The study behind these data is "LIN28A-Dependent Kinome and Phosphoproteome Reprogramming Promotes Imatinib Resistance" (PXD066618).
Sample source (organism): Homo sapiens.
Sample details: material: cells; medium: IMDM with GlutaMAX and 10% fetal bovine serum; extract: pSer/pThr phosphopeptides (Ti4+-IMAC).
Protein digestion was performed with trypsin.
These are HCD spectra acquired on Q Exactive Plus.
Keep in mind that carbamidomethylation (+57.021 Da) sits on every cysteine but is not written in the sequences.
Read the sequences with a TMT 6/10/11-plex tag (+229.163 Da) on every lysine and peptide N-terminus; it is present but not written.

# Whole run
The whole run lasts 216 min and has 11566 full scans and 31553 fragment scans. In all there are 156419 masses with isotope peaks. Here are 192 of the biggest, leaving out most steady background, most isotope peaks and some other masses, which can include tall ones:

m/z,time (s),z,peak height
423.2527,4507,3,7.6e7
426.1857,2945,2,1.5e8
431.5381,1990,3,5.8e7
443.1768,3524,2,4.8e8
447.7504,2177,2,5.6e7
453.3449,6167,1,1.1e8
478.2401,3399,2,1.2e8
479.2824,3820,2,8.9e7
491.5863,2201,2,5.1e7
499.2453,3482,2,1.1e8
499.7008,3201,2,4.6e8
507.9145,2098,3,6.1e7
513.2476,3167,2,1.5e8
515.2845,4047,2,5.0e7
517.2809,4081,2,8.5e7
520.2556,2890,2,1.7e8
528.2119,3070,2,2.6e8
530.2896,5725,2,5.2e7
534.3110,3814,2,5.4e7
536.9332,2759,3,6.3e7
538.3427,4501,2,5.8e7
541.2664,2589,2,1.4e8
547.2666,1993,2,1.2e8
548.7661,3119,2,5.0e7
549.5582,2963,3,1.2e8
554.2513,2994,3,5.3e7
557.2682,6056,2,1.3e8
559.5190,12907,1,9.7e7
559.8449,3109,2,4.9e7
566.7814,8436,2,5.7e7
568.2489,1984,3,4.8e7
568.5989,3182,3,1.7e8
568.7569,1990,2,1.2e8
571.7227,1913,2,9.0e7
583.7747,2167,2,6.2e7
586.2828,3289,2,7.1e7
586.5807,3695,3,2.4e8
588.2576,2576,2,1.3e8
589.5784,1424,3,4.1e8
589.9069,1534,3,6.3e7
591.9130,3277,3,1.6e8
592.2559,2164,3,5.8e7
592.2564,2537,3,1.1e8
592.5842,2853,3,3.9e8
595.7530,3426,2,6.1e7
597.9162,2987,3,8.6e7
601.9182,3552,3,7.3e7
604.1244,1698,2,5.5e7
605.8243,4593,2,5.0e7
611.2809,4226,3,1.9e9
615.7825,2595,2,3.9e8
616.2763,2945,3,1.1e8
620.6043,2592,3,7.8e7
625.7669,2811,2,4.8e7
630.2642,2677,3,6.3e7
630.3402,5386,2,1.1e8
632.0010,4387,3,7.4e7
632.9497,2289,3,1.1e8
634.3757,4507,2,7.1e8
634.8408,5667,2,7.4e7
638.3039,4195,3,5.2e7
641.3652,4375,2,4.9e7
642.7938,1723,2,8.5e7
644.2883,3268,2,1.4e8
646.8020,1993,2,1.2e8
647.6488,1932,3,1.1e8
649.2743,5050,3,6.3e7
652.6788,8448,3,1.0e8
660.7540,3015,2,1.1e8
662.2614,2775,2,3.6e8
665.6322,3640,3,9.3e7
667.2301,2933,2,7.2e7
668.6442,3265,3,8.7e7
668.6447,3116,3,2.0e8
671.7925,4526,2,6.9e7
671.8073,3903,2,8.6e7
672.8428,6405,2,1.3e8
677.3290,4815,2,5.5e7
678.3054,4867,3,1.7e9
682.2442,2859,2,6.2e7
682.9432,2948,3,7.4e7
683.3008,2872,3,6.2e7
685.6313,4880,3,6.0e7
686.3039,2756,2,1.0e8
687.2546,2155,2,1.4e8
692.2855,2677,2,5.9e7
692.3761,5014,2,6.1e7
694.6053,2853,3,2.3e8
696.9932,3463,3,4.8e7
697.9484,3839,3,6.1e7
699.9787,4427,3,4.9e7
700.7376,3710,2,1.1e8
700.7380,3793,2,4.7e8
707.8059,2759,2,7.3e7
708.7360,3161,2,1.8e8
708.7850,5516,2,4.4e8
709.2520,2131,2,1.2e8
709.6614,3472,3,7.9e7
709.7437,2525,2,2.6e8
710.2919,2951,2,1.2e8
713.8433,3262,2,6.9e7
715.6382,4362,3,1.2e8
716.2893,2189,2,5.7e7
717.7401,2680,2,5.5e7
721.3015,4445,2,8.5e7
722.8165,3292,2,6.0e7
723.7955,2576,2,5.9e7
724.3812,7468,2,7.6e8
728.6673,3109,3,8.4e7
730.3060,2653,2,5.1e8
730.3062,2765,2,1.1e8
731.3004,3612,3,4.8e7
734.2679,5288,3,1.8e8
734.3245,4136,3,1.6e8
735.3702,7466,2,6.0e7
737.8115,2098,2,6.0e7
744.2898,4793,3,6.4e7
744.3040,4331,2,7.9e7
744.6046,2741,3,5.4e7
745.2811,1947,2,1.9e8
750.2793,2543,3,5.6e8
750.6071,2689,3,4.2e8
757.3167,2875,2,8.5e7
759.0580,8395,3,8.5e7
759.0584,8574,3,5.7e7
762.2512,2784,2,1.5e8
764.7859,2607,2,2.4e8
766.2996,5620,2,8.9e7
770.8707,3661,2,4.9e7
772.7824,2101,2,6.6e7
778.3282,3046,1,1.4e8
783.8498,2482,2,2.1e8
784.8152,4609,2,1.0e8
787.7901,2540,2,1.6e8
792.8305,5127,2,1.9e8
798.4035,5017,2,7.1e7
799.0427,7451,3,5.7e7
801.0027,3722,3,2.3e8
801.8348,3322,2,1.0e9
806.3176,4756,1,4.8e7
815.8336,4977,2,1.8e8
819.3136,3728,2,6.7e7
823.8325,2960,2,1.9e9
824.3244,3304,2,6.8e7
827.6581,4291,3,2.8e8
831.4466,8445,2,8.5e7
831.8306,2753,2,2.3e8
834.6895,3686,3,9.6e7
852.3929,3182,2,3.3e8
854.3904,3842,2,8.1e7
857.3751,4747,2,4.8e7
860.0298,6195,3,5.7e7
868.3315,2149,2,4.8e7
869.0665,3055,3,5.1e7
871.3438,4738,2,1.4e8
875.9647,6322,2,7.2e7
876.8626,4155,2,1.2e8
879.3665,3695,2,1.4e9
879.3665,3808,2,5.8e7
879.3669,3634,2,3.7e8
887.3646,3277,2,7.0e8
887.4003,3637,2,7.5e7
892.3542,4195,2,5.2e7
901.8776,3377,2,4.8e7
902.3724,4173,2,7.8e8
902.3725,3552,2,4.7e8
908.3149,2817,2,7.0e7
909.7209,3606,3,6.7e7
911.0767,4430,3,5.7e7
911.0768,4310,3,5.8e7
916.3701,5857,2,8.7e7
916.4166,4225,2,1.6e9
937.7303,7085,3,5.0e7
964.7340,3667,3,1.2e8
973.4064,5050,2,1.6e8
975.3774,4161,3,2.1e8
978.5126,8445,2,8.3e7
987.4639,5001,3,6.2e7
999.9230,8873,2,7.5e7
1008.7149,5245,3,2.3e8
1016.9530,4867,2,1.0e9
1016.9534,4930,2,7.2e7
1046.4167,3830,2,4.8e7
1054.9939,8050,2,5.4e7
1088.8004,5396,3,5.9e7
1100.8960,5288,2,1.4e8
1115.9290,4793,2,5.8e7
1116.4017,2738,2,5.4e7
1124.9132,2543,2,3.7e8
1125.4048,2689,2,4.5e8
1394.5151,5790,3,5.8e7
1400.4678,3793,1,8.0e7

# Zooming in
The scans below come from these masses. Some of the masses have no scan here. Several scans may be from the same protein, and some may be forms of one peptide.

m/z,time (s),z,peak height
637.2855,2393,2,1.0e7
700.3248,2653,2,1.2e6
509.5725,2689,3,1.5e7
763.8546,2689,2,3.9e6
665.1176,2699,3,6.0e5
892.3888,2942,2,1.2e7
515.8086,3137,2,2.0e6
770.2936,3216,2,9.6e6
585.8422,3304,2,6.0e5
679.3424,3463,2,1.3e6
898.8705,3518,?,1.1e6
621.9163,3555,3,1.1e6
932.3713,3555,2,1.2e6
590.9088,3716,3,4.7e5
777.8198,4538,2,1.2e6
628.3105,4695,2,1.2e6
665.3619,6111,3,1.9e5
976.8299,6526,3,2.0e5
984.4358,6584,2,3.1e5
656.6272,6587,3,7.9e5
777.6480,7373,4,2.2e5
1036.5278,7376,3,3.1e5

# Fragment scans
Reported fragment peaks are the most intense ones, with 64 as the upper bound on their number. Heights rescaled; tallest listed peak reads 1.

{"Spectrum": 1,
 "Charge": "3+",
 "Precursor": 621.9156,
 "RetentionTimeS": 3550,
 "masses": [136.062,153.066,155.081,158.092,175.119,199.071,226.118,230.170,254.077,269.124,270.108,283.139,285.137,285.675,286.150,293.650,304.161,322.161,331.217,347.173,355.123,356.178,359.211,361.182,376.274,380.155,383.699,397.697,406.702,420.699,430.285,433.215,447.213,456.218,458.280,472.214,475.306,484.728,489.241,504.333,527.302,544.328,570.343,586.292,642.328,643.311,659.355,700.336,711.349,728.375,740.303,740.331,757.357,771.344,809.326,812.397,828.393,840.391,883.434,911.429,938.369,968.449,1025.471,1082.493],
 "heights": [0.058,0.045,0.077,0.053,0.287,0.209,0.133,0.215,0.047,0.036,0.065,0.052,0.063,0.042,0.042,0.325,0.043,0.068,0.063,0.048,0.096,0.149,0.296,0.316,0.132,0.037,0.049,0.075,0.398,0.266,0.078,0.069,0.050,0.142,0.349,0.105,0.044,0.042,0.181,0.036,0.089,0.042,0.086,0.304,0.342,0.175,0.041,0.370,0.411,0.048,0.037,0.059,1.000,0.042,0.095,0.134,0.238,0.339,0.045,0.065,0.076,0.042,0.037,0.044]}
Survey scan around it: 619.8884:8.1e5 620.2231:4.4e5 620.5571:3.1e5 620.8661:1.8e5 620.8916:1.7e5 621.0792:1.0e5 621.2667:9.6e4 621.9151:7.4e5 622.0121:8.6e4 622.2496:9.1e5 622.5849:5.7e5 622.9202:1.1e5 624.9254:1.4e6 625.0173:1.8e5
Interpreted peaks: [(155.081, "int GP"), (158.092, "y1-NH3"), (175.119, "y1"), (226.118, "int PQ"), (230.170, "whole tag"), (269.124, "int GGGP"), (283.139, "int GPQ"), (285.137, "y5-NH3++"), (286.150, "y2-H2O"), (293.650, "y5++"), (304.161, "y2"), (322.161, "y6++"), (331.217, "a1"), (359.211, "b1"), (361.182, "y3"), (430.285, "a2"), (458.280, "b2"), (472.214, "y4-NH3"), (489.241, "y4"), (527.302, "b3-H3PO4"), (586.292, "y5"), (642.328, "b4-H3PO4"), (643.311, "y6"), (700.336, "y7"), (740.303, "b4"), (740.331, "y8-NH3"), (757.357, "y8"), (809.326, "b5-H3PO4"), (828.393, "y9"), (938.369, "b6-H3PO4")]
Best candidate: EVS(+79.97)DS(+79.97)EAGGGPQGER
Match probability: 0.99
Not ruled out: none found

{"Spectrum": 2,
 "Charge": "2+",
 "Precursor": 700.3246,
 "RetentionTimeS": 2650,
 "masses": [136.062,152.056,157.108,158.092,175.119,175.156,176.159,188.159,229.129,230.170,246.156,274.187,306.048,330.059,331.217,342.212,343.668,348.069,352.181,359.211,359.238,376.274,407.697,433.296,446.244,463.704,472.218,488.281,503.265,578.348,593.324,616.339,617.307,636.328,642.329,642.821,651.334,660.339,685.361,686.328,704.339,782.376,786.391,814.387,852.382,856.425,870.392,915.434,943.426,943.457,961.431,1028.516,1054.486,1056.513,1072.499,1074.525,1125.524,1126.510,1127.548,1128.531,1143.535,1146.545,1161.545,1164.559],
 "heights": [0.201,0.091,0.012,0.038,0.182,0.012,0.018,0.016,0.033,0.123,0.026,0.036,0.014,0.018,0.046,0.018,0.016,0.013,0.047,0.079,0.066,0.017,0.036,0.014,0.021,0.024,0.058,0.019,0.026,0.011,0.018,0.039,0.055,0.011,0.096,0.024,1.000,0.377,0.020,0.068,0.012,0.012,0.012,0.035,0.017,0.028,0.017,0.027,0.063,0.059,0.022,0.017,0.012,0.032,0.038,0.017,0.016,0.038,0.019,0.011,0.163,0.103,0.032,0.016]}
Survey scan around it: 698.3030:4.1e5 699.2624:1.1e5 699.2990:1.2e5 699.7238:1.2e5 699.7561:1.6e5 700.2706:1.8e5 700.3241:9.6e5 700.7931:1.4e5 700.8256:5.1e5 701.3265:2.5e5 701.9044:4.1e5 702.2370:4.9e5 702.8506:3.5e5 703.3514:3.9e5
Interpreted peaks: [(157.108, "y1-H2O"), (158.092, "y1-NH3"), (175.119, "y1"), (229.129, "y2-NH3"), (230.170, "whole tag"), (246.156, "y2"), (331.217, "a1"), (342.212, "y3-NH3"), (359.211, "b1"), (359.238, "y3"), (446.244, "b2"), (488.281, "y4"), (503.265, "b3"), (616.339, "y5"), (617.307, "b4"), (651.334, "parent-H3PO4++"), (685.361, "y6-H3PO4"), (686.328, "b5-H3PO4"), (814.387, "b6-H3PO4"), (856.425, "y8-H3PO4"), (943.426, "b7-H3PO4"), (943.457, "y9-H3PO4"), (1056.513, "b8-H3PO4"), (1127.548, "b9-H3PO4")]
Best candidate: ESGNS(+79.97)QELAR
Match probability: 0.99
Not ruled out: none found

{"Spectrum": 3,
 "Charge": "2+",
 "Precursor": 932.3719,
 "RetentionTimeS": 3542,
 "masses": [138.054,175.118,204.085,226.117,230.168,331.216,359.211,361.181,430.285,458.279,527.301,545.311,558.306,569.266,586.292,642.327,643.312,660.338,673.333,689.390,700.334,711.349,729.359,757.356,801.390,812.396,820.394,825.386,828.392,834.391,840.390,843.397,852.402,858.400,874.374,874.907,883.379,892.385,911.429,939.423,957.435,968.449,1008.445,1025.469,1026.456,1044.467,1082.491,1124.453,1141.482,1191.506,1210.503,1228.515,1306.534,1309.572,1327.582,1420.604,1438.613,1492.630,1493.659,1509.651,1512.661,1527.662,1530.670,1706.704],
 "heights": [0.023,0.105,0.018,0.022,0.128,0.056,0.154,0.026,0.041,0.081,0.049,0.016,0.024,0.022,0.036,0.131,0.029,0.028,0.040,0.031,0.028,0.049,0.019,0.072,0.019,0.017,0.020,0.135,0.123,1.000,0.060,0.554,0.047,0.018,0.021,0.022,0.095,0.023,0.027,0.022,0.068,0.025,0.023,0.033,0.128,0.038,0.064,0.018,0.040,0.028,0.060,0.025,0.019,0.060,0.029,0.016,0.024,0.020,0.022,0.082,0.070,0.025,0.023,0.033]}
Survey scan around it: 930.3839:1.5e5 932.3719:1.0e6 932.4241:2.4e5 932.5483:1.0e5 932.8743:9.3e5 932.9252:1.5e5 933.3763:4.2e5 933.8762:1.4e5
The same neutral mass as scan 1, in a different charge state and at about the same time. Recurring here: that scan's b2, y1, y3, y5, y6, y7, y8 and y9.
Interpreted peaks: [(175.118, "y1"), (230.168, "whole tag"), (331.216, "a1"), (359.211, "b1"), (361.181, "y3"), (430.285, "a2"), (458.279, "b2"), (527.301, "b3-H3PO4"), (569.266, "y5-NH3"), (586.292, "y5"), (642.327, "b4-H3PO4"), (643.312, "y6"), (700.334, "y7"), (757.356, "y8"), (828.392, "y9"), (883.379, "parent-H3PO4++"), (939.423, "y10-H2O"), (957.435, "y10"), (1026.456, "y11-H3PO4"), (1141.482, "y12-H3PO4")]
Best candidate: EVS(+79.97)DS(+79.97)EAGGGPQGER
Match probability: 0.99
Not ruled out: none found

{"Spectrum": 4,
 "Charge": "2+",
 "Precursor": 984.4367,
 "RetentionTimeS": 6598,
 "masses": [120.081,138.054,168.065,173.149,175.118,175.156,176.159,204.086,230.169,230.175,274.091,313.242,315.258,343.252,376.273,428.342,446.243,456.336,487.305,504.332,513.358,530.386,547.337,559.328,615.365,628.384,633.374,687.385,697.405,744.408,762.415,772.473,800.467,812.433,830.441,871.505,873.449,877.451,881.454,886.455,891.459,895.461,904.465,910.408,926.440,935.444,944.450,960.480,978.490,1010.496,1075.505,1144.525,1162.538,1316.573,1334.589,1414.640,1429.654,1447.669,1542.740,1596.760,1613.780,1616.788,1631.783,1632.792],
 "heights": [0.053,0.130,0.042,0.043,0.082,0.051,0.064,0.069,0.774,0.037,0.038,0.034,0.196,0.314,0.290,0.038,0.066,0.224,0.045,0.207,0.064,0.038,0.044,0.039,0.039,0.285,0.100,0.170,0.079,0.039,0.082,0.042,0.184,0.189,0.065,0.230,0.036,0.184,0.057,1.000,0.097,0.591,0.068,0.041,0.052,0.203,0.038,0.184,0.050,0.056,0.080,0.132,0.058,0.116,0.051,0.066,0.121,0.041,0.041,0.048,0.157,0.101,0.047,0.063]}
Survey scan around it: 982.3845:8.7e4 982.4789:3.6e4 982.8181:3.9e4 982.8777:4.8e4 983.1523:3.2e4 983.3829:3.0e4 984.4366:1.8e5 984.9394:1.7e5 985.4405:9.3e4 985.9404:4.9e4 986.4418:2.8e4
Interpreted peaks: [(230.169, "whole tag"), (315.258, "a1"), (343.252, "b1"), (376.273, "y1"), (428.342, "a2"), (456.336, "b2"), (487.305, "y2-NH3"), (504.332, "y2"), (513.358, "b3"), (615.365, "y3-H2O"), (628.384, "b4"), (633.374, "y3"), (697.405, "b5-H3PO4"), (744.408, "y4-H2O"), (762.415, "y4"), (812.433, "b6-H3PO4"), (873.449, "y5-H2O"), (891.459, "y5"), (910.408, "b6"), (935.444, "parent-H3PO4++"), (960.480, "y6-H3PO4"), (1075.505, "y7-H3PO4")]
Best candidate: LLGDS(+79.97)DS(+79.97)EEEQK
Match probability: 0.99
Not ruled out: none found

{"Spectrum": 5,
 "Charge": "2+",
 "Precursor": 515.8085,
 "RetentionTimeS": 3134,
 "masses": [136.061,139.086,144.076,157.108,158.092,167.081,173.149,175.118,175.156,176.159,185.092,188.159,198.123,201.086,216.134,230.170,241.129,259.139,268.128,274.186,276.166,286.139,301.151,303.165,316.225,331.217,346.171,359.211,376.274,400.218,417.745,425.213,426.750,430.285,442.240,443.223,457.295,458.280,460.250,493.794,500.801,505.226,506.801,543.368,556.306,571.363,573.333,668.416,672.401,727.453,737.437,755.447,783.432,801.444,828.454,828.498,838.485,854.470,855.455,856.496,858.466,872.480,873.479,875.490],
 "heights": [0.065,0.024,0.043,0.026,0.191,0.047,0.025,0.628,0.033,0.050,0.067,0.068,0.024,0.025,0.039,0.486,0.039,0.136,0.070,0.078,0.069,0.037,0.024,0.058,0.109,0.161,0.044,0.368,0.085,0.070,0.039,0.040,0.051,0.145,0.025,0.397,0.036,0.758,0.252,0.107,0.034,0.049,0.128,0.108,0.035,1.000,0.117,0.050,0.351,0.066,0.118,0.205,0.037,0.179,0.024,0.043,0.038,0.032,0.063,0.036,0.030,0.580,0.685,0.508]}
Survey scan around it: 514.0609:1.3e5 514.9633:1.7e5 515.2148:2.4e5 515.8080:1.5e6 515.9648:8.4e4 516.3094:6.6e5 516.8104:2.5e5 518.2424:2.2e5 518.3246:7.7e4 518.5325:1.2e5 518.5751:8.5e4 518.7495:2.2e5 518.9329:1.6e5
Interpreted peaks: [(157.108, "y1-H2O"), (158.092, "y1-NH3"), (167.081, "int PS-H2O"), (175.118, "y1"), (185.092, "int PS"), (230.170, "whole tag"), (259.139, "y2-NH3"), (268.128, "int PST-H2O"), (276.166, "y2"), (286.139, "int PST"), (331.217, "a1"), (346.171, "y3-NH3"), (359.211, "b1"), (430.285, "a2"), (442.240, "y4-H2O"), (443.223, "y4-NH3"), (458.280, "b2"), (460.250, "y4"), (506.801, "parent-H2O++"), (543.368, "a3"), (556.306, "y5-NH3"), (571.363, "b3"), (573.333, "y5"), (668.416, "b4"), (672.401, "y6"), (727.453, "a5"), (737.437, "b5-H2O"), (755.447, "b5"), (828.498, "a6"), (838.485, "b6-H2O"), (856.496, "b6")]
Best candidate: EVLPSTR
Match probability: 0.99
Not ruled out: none found

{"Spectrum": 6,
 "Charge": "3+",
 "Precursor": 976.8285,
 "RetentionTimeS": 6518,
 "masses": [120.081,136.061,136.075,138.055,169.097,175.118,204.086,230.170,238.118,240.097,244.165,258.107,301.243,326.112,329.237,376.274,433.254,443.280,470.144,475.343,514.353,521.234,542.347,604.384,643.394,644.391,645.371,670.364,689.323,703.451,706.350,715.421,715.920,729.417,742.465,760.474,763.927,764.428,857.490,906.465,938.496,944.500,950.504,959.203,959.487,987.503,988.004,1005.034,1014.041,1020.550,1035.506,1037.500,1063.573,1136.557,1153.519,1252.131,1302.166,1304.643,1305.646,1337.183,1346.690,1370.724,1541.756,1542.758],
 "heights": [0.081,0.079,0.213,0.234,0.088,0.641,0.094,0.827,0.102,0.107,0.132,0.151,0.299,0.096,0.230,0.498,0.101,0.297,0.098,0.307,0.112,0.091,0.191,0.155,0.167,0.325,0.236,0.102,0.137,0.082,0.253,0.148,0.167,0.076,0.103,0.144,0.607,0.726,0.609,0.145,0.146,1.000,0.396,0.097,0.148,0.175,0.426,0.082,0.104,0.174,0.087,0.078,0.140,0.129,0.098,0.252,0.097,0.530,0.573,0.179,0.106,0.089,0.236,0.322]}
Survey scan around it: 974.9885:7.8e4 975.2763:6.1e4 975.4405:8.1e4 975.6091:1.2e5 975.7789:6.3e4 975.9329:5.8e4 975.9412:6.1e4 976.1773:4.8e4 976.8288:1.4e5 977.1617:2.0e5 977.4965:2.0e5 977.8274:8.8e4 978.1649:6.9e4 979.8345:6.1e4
Interpreted peaks: [(120.081, "F immonium"), (136.075, "Y immonium"), (175.118, "y1"), (230.170, "whole tag"), (301.243, "a1"), (329.237, "b1"), (433.254, "int YIR"), (443.280, "b2"), (514.353, "a3"), (521.234, "y4-NH3"), (542.347, "b3"), (643.394, "b4"), (645.371, "b9++"), (689.323, "y6-NH3"), (706.350, "y6"), (729.417, "b11++"), (742.465, "b5"), (763.927, "b12-H3PO4++"), (764.428, "b12-H3PO4++ 13C"), (857.490, "b6"), (906.465, "y8"), (987.503, "y18-H3PO4++"), (1020.550, "b7"), (1035.506, "y9"), (1136.557, "y10"), (1304.643, "y12"), (1305.646, "y12 13C"), (1541.756, "y15-H3PO4"), (1542.758, "y15-H3PO4 13C")]
Best candidate: VNVTVDYIRPAS(+79.97)PATETVPAFSER
Match probability: 0.99
Not ruled out: none found

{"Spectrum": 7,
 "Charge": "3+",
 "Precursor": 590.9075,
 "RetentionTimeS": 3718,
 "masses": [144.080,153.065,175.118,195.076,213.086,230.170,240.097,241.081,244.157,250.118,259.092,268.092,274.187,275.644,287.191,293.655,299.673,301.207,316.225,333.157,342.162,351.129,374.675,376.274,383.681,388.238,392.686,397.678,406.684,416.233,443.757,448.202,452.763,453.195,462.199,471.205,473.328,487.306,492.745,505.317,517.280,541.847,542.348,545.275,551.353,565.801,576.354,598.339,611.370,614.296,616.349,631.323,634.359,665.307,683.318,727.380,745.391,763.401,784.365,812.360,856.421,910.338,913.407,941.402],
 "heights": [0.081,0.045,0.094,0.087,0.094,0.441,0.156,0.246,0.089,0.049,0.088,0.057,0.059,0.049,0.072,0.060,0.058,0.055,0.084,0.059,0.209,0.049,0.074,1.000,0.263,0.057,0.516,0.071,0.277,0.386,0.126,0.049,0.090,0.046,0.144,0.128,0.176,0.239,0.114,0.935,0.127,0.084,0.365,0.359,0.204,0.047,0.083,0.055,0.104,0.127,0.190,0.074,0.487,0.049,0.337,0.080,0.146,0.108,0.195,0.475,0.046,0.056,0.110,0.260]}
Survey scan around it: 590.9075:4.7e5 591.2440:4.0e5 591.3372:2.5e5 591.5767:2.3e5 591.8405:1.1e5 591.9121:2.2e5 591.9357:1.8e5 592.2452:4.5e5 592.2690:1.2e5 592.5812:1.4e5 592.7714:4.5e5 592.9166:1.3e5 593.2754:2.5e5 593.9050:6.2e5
Interpreted peaks: [(230.170, "whole tag"), (244.157, "y2-H2O++"), (287.191, "b1"), (376.274, "y1"), (388.238, "a2"), (416.233, "b2"), (487.306, "y2-H2O"), (505.317, "y2"), (517.280, "a3"), (545.275, "b3"), (614.296, "b4-H3PO4"), (616.349, "y3-H2O"), (634.359, "y3"), (745.391, "y4-H2O"), (763.401, "y4"), (910.338, "b6-H3PO4")]
Best candidate: GEES(+79.97)S(+79.97)EEEEK
Match probability: 0.99
Not ruled out: none found

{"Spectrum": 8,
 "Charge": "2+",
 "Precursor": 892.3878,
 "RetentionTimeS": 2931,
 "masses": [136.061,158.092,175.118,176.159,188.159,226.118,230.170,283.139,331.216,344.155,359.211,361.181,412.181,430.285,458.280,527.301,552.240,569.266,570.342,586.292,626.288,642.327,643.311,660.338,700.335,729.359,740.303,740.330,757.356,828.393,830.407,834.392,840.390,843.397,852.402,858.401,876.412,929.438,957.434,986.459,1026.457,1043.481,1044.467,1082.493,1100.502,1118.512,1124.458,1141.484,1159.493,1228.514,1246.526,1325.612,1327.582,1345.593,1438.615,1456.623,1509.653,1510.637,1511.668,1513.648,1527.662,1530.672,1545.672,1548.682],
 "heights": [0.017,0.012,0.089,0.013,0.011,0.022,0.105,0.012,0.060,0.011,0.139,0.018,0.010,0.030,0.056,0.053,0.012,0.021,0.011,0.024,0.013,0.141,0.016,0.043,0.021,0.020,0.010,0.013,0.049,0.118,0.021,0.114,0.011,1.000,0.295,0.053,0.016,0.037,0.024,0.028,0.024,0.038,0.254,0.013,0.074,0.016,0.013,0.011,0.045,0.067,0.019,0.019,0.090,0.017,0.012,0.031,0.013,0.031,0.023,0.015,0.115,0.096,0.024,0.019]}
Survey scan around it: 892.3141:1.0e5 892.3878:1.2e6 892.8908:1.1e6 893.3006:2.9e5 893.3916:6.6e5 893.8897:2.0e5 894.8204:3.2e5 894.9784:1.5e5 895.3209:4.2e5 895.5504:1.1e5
Relative to scan 1, this peptide measures about 79.96 Da lighter. Shared peaks include that scan's b4, y1, y3, y5, y6, y7, y8 and y9.
Interpreted peaks: [(158.092, "y1-NH3"), (175.118, "y1"), (226.118, "int PQ"), (230.170, "whole tag"), (283.139, "int GPQ"), (331.216, "a1"), (344.155, "y3-NH3"), (359.211, "b1"), (361.181, "y3"), (412.181, "int PQGE"), (430.285, "a2"), (458.280, "b2"), (527.301, "b3-H3PO4"), (569.266, "y5-NH3"), (586.292, "y5"), (626.288, "y6-NH3"), (642.327, "b4-H3PO4"), (643.311, "y6"), (700.335, "y7"), (729.359, "b5-H3PO4"), (740.303, "b4"), (740.330, "y8-NH3"), (757.356, "y8"), (828.393, "y9"), (843.397, "parent-H3PO4++"), (858.401, "b6-H3PO4"), (929.438, "b7-H3PO4"), (957.434, "y10"), (986.459, "b8-H3PO4"), (1026.457, "y11-H2O"), (1043.481, "b9-H3PO4"), (1044.467, "y11"), (1100.502, "b10-H3PO4"), (1141.484, "y12-H2O"), (1159.493, "y12"), (1228.514, "y13-H3PO4"), (1325.612, "b12-H3PO4"), (1327.582, "y14-H3PO4"), (1511.668, "b14-H3PO4")]
Best candidate: EVS(+79.97)DSEAGGGPQGER
Match probability: 0.99
Not ruled out: none found

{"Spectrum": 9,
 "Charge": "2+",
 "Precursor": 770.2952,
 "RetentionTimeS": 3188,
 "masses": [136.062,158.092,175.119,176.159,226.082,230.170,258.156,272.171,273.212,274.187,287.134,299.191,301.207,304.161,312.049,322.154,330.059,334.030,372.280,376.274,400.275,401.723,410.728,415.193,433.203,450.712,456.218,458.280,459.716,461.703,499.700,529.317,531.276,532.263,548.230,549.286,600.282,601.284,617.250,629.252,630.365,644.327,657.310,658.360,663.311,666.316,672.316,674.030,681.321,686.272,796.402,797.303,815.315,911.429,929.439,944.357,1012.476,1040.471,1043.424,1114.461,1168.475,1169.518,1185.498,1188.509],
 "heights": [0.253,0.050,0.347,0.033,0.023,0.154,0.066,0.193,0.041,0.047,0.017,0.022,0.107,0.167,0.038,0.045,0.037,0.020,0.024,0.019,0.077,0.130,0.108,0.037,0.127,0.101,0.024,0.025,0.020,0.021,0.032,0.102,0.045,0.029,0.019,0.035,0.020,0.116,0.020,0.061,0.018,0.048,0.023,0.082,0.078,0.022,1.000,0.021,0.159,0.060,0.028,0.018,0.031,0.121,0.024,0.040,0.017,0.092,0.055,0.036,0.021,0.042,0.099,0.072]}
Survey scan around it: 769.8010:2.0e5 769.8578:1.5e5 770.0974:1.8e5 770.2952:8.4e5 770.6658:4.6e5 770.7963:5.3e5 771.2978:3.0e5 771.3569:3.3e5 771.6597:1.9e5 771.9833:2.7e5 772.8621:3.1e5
Interpreted peaks: [(158.092, "y1-NH3"), (175.119, "y1"), (230.170, "whole tag"), (273.212, "a1"), (287.134, "y2-NH3"), (301.207, "b1"), (304.161, "y2"), (372.280, "a2"), (400.275, "b2"), (415.193, "y3-H2O"), (433.203, "y3"), (529.317, "b3"), (548.230, "y4"), (617.250, "y5-H3PO4"), (630.365, "a4"), (658.360, "b4")]
Best candidate: AVEES(+79.97)S(+79.97)DEER
Match probability: 0.99
Not ruled out: none found

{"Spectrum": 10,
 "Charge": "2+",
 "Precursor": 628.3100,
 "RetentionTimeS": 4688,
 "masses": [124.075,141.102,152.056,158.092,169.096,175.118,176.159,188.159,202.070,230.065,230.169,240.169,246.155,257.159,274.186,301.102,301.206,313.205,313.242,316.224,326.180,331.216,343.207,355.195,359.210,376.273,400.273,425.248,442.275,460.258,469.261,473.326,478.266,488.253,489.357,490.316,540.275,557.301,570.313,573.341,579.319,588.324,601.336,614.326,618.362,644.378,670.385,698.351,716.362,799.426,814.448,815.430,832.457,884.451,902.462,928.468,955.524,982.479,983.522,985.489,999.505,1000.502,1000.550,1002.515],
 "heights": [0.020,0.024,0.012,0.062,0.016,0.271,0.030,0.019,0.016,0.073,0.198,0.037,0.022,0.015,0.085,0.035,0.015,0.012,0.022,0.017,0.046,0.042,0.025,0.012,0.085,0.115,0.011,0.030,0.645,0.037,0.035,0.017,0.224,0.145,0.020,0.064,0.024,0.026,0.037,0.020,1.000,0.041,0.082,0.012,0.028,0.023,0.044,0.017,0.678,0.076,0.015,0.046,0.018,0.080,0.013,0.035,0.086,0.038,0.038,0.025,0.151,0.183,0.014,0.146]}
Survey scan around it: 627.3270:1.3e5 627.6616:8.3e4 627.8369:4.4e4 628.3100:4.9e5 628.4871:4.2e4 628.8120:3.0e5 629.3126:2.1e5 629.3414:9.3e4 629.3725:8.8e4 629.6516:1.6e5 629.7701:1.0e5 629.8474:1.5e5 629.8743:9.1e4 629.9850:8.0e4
Interpreted peaks: [(158.092, "y1-NH3"), (175.118, "y1"), (230.169, "whole tag"), (257.159, "y2-NH3"), (274.186, "y2"), (331.216, "a1"), (343.207, "y3-H3PO4"), (359.210, "b1"), (442.275, "y4-H3PO4"), (460.258, "a2"), (488.253, "b2"), (557.301, "y5-H3PO4"), (573.341, "a3"), (579.319, "parent-H3PO4++"), (601.336, "b3"), (670.385, "y6-H3PO4"), (698.351, "b4-H2O"), (716.362, "b4"), (799.426, "y7-H3PO4"), (815.430, "b5"), (884.451, "b6-H3PO4"), (983.522, "b7-H3PO4")]
Best candidate: EELDVS(+79.97)VR
Match probability: 0.99
Not ruled out: none found

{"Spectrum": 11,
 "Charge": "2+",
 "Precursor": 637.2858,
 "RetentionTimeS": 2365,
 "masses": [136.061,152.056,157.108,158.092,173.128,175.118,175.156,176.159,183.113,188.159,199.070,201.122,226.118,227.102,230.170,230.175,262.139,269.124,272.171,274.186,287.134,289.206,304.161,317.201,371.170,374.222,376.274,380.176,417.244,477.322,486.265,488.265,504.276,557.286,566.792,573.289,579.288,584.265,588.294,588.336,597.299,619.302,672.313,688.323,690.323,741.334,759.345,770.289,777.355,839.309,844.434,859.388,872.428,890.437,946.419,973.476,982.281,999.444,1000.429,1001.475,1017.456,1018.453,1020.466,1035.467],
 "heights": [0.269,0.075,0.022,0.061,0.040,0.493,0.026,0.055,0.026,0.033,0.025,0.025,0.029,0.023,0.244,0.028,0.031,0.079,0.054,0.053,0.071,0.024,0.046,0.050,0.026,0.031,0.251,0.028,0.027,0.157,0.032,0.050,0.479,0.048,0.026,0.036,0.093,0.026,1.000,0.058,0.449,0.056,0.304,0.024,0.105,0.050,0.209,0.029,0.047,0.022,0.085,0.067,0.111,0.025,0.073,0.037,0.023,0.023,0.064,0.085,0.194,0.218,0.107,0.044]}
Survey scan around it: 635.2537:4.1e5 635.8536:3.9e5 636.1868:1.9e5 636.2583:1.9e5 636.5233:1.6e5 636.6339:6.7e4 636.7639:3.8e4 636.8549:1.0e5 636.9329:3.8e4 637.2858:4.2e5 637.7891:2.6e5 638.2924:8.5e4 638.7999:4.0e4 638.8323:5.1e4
Interpreted peaks: [(157.108, "y1-H2O"), (158.092, "y1-NH3"), (173.128, "int SI-CO"), (175.118, "y1"), (183.113, "int SI-H2O"), (201.122, "int SI"), (230.170, "whole tag"), (287.134, "y2-NH3"), (289.206, "a1"), (304.161, "y2"), (317.201, "b1"), (374.222, "b2"), (417.244, "y3"), (486.265, "y4-H2O"), (488.265, "b3"), (504.276, "y4"), (557.286, "b4-H3PO4"), (588.294, "parent-H3PO4++"), (619.302, "y5"), (672.313, "b5-H3PO4"), (688.323, "y6-H3PO4"), (759.345, "b6-H3PO4"), (770.289, "b5"), (839.309, "b6-H2O"), (859.388, "y8-H3PO4"), (872.428, "b7-H3PO4"), (1001.475, "b8-H3PO4")]
Best candidate: SGNS(+79.97)DSIER
Match probability: 0.99
Not ruled out: none found

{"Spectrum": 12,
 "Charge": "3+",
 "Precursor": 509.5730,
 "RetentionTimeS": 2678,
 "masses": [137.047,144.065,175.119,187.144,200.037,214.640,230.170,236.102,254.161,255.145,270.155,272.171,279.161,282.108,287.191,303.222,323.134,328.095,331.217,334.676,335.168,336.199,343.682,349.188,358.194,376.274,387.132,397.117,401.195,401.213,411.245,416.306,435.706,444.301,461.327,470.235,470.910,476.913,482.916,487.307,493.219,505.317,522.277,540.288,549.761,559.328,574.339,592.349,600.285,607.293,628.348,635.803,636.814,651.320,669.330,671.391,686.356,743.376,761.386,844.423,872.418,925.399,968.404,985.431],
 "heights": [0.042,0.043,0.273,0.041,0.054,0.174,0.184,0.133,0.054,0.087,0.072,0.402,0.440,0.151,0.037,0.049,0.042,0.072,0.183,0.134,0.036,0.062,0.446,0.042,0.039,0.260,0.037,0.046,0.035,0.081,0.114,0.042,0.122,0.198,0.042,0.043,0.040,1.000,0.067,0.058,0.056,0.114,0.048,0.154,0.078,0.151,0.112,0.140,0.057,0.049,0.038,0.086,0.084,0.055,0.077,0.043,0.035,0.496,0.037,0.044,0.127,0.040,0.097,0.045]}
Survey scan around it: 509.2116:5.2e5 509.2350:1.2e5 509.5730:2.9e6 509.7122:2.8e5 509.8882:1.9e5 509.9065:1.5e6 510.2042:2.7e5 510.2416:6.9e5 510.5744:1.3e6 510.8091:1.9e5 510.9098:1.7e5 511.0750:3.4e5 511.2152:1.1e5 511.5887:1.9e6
Interpreted peaks: [(175.119, "y1"), (214.640, "y3++"), (230.170, "whole tag"), (254.161, "y2-H2O"), (255.145, "y2-NH3"), (270.155, "y4-H2O++"), (272.171, "y2"), (279.161, "y4++"), (303.222, "a1"), (331.217, "b1"), (334.676, "y5-H2O++"), (335.168, "y5-NH3++"), (343.682, "y5++"), (401.195, "y6++"), (411.245, "y3-NH3"), (416.306, "a2"), (435.706, "y7-H3PO4++"), (444.301, "b2"), (476.913, "parent-H3PO4+++"), (493.219, "y8-H3PO4++"), (540.288, "y4-NH3"), (549.761, "y9-H3PO4++"), (559.328, "b3"), (628.348, "b4-H3PO4"), (669.330, "y5-NH3"), (686.356, "y5"), (743.376, "b5-H3PO4"), (872.418, "b6-H3PO4"), (985.431, "y8-H3PO4")]
Best candidate: TLDS(+79.97)DEERPR
Match probability: 0.99
Not ruled out: none found

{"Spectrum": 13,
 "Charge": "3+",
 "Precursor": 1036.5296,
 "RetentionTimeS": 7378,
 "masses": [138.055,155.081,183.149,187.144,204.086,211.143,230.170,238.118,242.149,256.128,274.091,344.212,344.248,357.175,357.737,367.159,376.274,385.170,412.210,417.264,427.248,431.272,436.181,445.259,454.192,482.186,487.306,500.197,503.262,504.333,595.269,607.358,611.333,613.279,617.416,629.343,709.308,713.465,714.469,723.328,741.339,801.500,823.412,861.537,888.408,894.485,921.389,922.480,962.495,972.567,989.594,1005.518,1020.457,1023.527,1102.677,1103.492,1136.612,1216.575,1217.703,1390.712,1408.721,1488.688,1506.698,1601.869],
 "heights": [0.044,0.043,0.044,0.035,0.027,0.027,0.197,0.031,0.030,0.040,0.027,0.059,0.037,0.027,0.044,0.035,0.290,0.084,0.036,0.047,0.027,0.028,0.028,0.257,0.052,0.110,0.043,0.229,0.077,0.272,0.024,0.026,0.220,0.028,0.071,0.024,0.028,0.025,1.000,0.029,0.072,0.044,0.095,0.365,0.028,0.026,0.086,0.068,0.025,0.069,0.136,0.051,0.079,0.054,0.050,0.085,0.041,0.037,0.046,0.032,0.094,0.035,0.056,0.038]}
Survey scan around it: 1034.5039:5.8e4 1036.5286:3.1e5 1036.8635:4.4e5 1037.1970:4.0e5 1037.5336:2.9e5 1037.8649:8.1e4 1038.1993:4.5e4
Interpreted peaks: [(155.081, "int PG"), (183.149, "int PI-CO"), (211.143, "int PI"), (230.170, "whole tag"), (238.118, "int PGT-H2O"), (242.149, "int IQ"), (256.128, "int PGT"), (344.212, "b1"), (357.175, "int DIQ"), (357.737, "y4++"), (376.274, "y1"), (385.170, "int PGTE"), (417.264, "a2"), (427.248, "b2-H2O"), (431.272, "y5++"), (445.259, "b2"), (487.306, "y2-NH3"), (500.197, "int PGTED"), (504.333, "y2"), (611.333, "b4-H3PO4"), (613.279, "int PGTEDI"), (617.416, "y3"), (709.308, "b4"), (714.469, "y4"), (823.412, "b6-H3PO4"), (861.537, "y5"), (921.389, "b6"), (922.480, "b7-H3PO4"), (972.567, "y6-NH3"), (989.594, "y6"), (1020.457, "b7"), (1023.527, "b8-H3PO4"), (1102.677, "y7"), (1103.492, "b8-H2O"), (1136.612, "b9-H3PO4"), (1216.575, "b9-H2O"), (1217.703, "y8"), (1408.721, "b12-H3PO4"), (1488.688, "b12-H2O"), (1506.698, "b12"), (1601.869, "y12")]
Best candidate: NTPS(+79.97)PDVTLGTNPGTEDIQFPIQK
Match probability: 0.98
Not ruled out: none found

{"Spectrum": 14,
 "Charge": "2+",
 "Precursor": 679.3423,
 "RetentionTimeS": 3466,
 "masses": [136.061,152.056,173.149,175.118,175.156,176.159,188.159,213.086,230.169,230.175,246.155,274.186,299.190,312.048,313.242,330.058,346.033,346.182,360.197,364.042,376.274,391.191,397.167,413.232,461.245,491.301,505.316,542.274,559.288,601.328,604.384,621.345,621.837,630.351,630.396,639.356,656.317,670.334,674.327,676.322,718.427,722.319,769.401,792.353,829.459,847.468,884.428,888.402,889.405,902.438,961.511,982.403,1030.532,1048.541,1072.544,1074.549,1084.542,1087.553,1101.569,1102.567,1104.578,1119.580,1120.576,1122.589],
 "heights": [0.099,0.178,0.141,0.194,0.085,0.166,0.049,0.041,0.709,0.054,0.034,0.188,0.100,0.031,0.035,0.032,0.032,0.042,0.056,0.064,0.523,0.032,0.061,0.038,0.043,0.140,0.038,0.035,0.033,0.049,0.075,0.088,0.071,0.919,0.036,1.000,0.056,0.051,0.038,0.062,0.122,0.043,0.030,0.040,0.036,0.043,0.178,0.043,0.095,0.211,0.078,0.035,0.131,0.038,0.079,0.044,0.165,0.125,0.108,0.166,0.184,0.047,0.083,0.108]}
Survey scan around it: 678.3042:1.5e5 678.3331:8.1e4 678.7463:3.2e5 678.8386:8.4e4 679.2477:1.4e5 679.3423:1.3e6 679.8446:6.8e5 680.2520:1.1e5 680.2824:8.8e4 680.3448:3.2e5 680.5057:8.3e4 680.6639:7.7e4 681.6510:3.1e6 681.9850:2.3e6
Interpreted peaks: [(230.169, "whole tag"), (376.274, "y1"), (397.167, "b1"), (413.232, "b2-H3PO4"), (491.301, "y2"), (542.274, "b3-H3PO4"), (604.384, "y3"), (630.351, "parent-H3PO4++"), (656.317, "b4-H3PO4"), (670.334, "parent-H2O++"), (718.427, "y4"), (769.401, "b5-H3PO4"), (829.459, "y5-H2O"), (847.468, "y5"), (884.428, "b6-H3PO4"), (961.511, "y6"), (982.403, "b6")]
Best candidate: S(+79.97)NENLDK
Match probability: 0.99
Not ruled out: none found

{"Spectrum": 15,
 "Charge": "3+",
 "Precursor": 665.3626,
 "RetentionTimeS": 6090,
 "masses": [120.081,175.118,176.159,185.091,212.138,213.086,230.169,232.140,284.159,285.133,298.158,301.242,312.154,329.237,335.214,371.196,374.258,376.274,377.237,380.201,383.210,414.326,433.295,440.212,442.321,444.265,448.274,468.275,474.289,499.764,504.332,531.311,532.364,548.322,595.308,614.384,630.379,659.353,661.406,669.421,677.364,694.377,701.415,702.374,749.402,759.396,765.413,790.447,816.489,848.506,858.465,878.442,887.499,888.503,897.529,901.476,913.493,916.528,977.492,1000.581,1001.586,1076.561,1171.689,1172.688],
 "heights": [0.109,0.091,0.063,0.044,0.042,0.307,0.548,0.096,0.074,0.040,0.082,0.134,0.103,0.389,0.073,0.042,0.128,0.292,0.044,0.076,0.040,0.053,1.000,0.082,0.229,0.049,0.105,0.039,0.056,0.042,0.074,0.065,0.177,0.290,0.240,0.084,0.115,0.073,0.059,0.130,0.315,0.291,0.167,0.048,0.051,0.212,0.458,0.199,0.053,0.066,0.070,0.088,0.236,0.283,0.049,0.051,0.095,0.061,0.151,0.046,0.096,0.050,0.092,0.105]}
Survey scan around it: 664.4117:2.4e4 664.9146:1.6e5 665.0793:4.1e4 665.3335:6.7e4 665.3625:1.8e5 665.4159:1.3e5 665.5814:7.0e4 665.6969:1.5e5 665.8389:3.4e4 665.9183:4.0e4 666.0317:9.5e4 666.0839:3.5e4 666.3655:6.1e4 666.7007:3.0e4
Interpreted peaks: [(120.081, "F immonium"), (185.091, "int PD-CO"), (213.086, "int PD"), (230.169, "whole tag"), (312.154, "int PDV"), (376.274, "y1"), (377.237, "b1"), (433.295, "y2"), (440.212, "int PDVQ"), (448.274, "b2"), (531.311, "b3-CH4SO"), (548.322, "y3"), (595.308, "b3"), (630.379, "b4-CH4SO"), (659.353, "parent-H2O+++"), (677.364, "y4"), (694.377, "b4"), (701.415, "b5-CH4SO"), (765.413, "b5"), (790.447, "y5"), (901.476, "y6-NH3"), (913.493, "b7-CH4SO"), (977.492, "b7"), (1076.561, "b8")]
Best candidate: FAM(+15.99)VAPDVQIEDGK
Match probability: 0.99
Not ruled out: none found

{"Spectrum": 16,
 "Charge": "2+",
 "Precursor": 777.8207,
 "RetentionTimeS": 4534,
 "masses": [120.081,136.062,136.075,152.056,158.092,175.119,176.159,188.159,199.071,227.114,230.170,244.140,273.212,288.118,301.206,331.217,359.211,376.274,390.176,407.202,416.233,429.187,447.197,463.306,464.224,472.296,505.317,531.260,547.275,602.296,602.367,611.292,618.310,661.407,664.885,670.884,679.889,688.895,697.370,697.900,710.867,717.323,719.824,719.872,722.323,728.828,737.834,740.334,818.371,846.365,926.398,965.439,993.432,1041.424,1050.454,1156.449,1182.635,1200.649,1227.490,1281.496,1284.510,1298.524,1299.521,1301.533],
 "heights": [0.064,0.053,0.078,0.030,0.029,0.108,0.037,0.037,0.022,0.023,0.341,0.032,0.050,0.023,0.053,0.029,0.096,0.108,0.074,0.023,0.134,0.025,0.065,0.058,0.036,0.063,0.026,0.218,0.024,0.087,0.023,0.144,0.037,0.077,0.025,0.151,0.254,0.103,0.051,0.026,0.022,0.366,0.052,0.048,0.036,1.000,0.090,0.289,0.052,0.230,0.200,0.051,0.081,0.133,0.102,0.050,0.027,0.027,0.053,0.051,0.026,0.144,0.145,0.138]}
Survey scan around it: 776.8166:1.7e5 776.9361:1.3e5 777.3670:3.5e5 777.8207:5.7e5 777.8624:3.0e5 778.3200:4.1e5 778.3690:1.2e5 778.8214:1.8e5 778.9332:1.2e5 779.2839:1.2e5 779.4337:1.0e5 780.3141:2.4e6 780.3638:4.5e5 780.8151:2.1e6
Interpreted peaks: [(120.081, "F immonium"), (136.075, "Y immonium"), (158.092, "y1-NH3"), (175.119, "y1"), (230.170, "whole tag"), (244.140, "y2-H3PO4"), (273.212, "a1"), (301.206, "b1"), (407.202, "y3-H3PO4"), (416.233, "b2"), (464.224, "y4-H3PO4"), (531.260, "b3"), (602.296, "b4"), (611.292, "y5-H3PO4"), (717.323, "b5"), (728.828, "parent-H3PO4++"), (740.334, "y6-H3PO4"), (818.371, "a6"), (846.365, "b6"), (926.398, "y8-H3PO4"), (965.439, "a7"), (993.432, "b7"), (1041.424, "y9-H3PO4"), (1050.454, "b8"), (1156.449, "y10-H3PO4")]
Best candidate: ADDADEFGYS(+79.97)R
Match probability: 0.99
Not ruled out: none found

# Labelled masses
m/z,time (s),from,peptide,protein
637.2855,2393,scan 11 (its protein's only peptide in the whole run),SGNS(+79.97)DSIER,APTX (rests on one peptide)
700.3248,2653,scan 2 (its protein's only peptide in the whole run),ESGNS(+79.97)QELAR,METTL16 (rests on one peptide)
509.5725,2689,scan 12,TLDS(+79.97)DEERPR,HIRIP3
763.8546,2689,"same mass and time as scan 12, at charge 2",TLDS(+79.97)DEERPR,HIRIP3
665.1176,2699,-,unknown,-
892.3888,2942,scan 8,EVS(+79.97)DSEAGGGPQGER,HIRIP3
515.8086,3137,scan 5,EVLPSTR,SND1
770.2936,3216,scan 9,AVEES(+79.97)S(+79.97)DEER,HIRIP3
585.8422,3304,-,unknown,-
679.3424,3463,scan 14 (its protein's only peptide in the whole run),S(+79.97)NENLDK,FYTTD1 (rests on one peptide)
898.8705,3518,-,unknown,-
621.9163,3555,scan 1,EVS(+79.97)DS(+79.97)EAGGGPQGER,HIRIP3
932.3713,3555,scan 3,EVS(+79.97)DS(+79.97)EAGGGPQGER,HIRIP3
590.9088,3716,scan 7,GEES(+79.97)S(+79.97)EEEEK,HIRIP3
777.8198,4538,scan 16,ADDADEFGYS(+79.97)R,SND1
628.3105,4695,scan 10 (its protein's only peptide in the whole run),EELDVS(+79.97)VR,ANAPC5 (rests on one peptide)
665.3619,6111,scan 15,FAM(+15.99)VAPDVQIEDGK,UBA2
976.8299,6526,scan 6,VNVTVDYIRPAS(+79.97)PATETVPAFSER,SND1
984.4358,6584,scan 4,LLGDS(+79.97)DS(+79.97)EEEQK,HIRIP3
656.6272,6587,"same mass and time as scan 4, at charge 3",LLGDS(+79.97)DS(+79.97)EEEQK,HIRIP3
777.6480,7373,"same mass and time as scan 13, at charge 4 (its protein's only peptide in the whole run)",NTPS(+79.97)PDVTLGTNPGTEDIQFPIQK,SUGP2 (rests on one peptide)
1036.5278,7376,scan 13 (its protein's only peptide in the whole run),NTPS(+79.97)PDVTLGTNPGTEDIQFPIQK,SUGP2 (rests on one peptide)

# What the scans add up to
- Scans 1, 3, 4, 7, 8, 9 and 12: 5 peptides of HIRA-interacting protein 3 (HIRIP3, Q9BW71). These scans cover residues 138-147, 156-165, 285-296, 368-382 and 527-536 of its 556 residues.
- Scans 5, 6 and 16: 3 peptides of Staphylococcal nuclease domain-containing protein 1 (SND1, Q7KZF4). These scans cover residues 415-438, 770-776 and 900-910 of its 910 residues.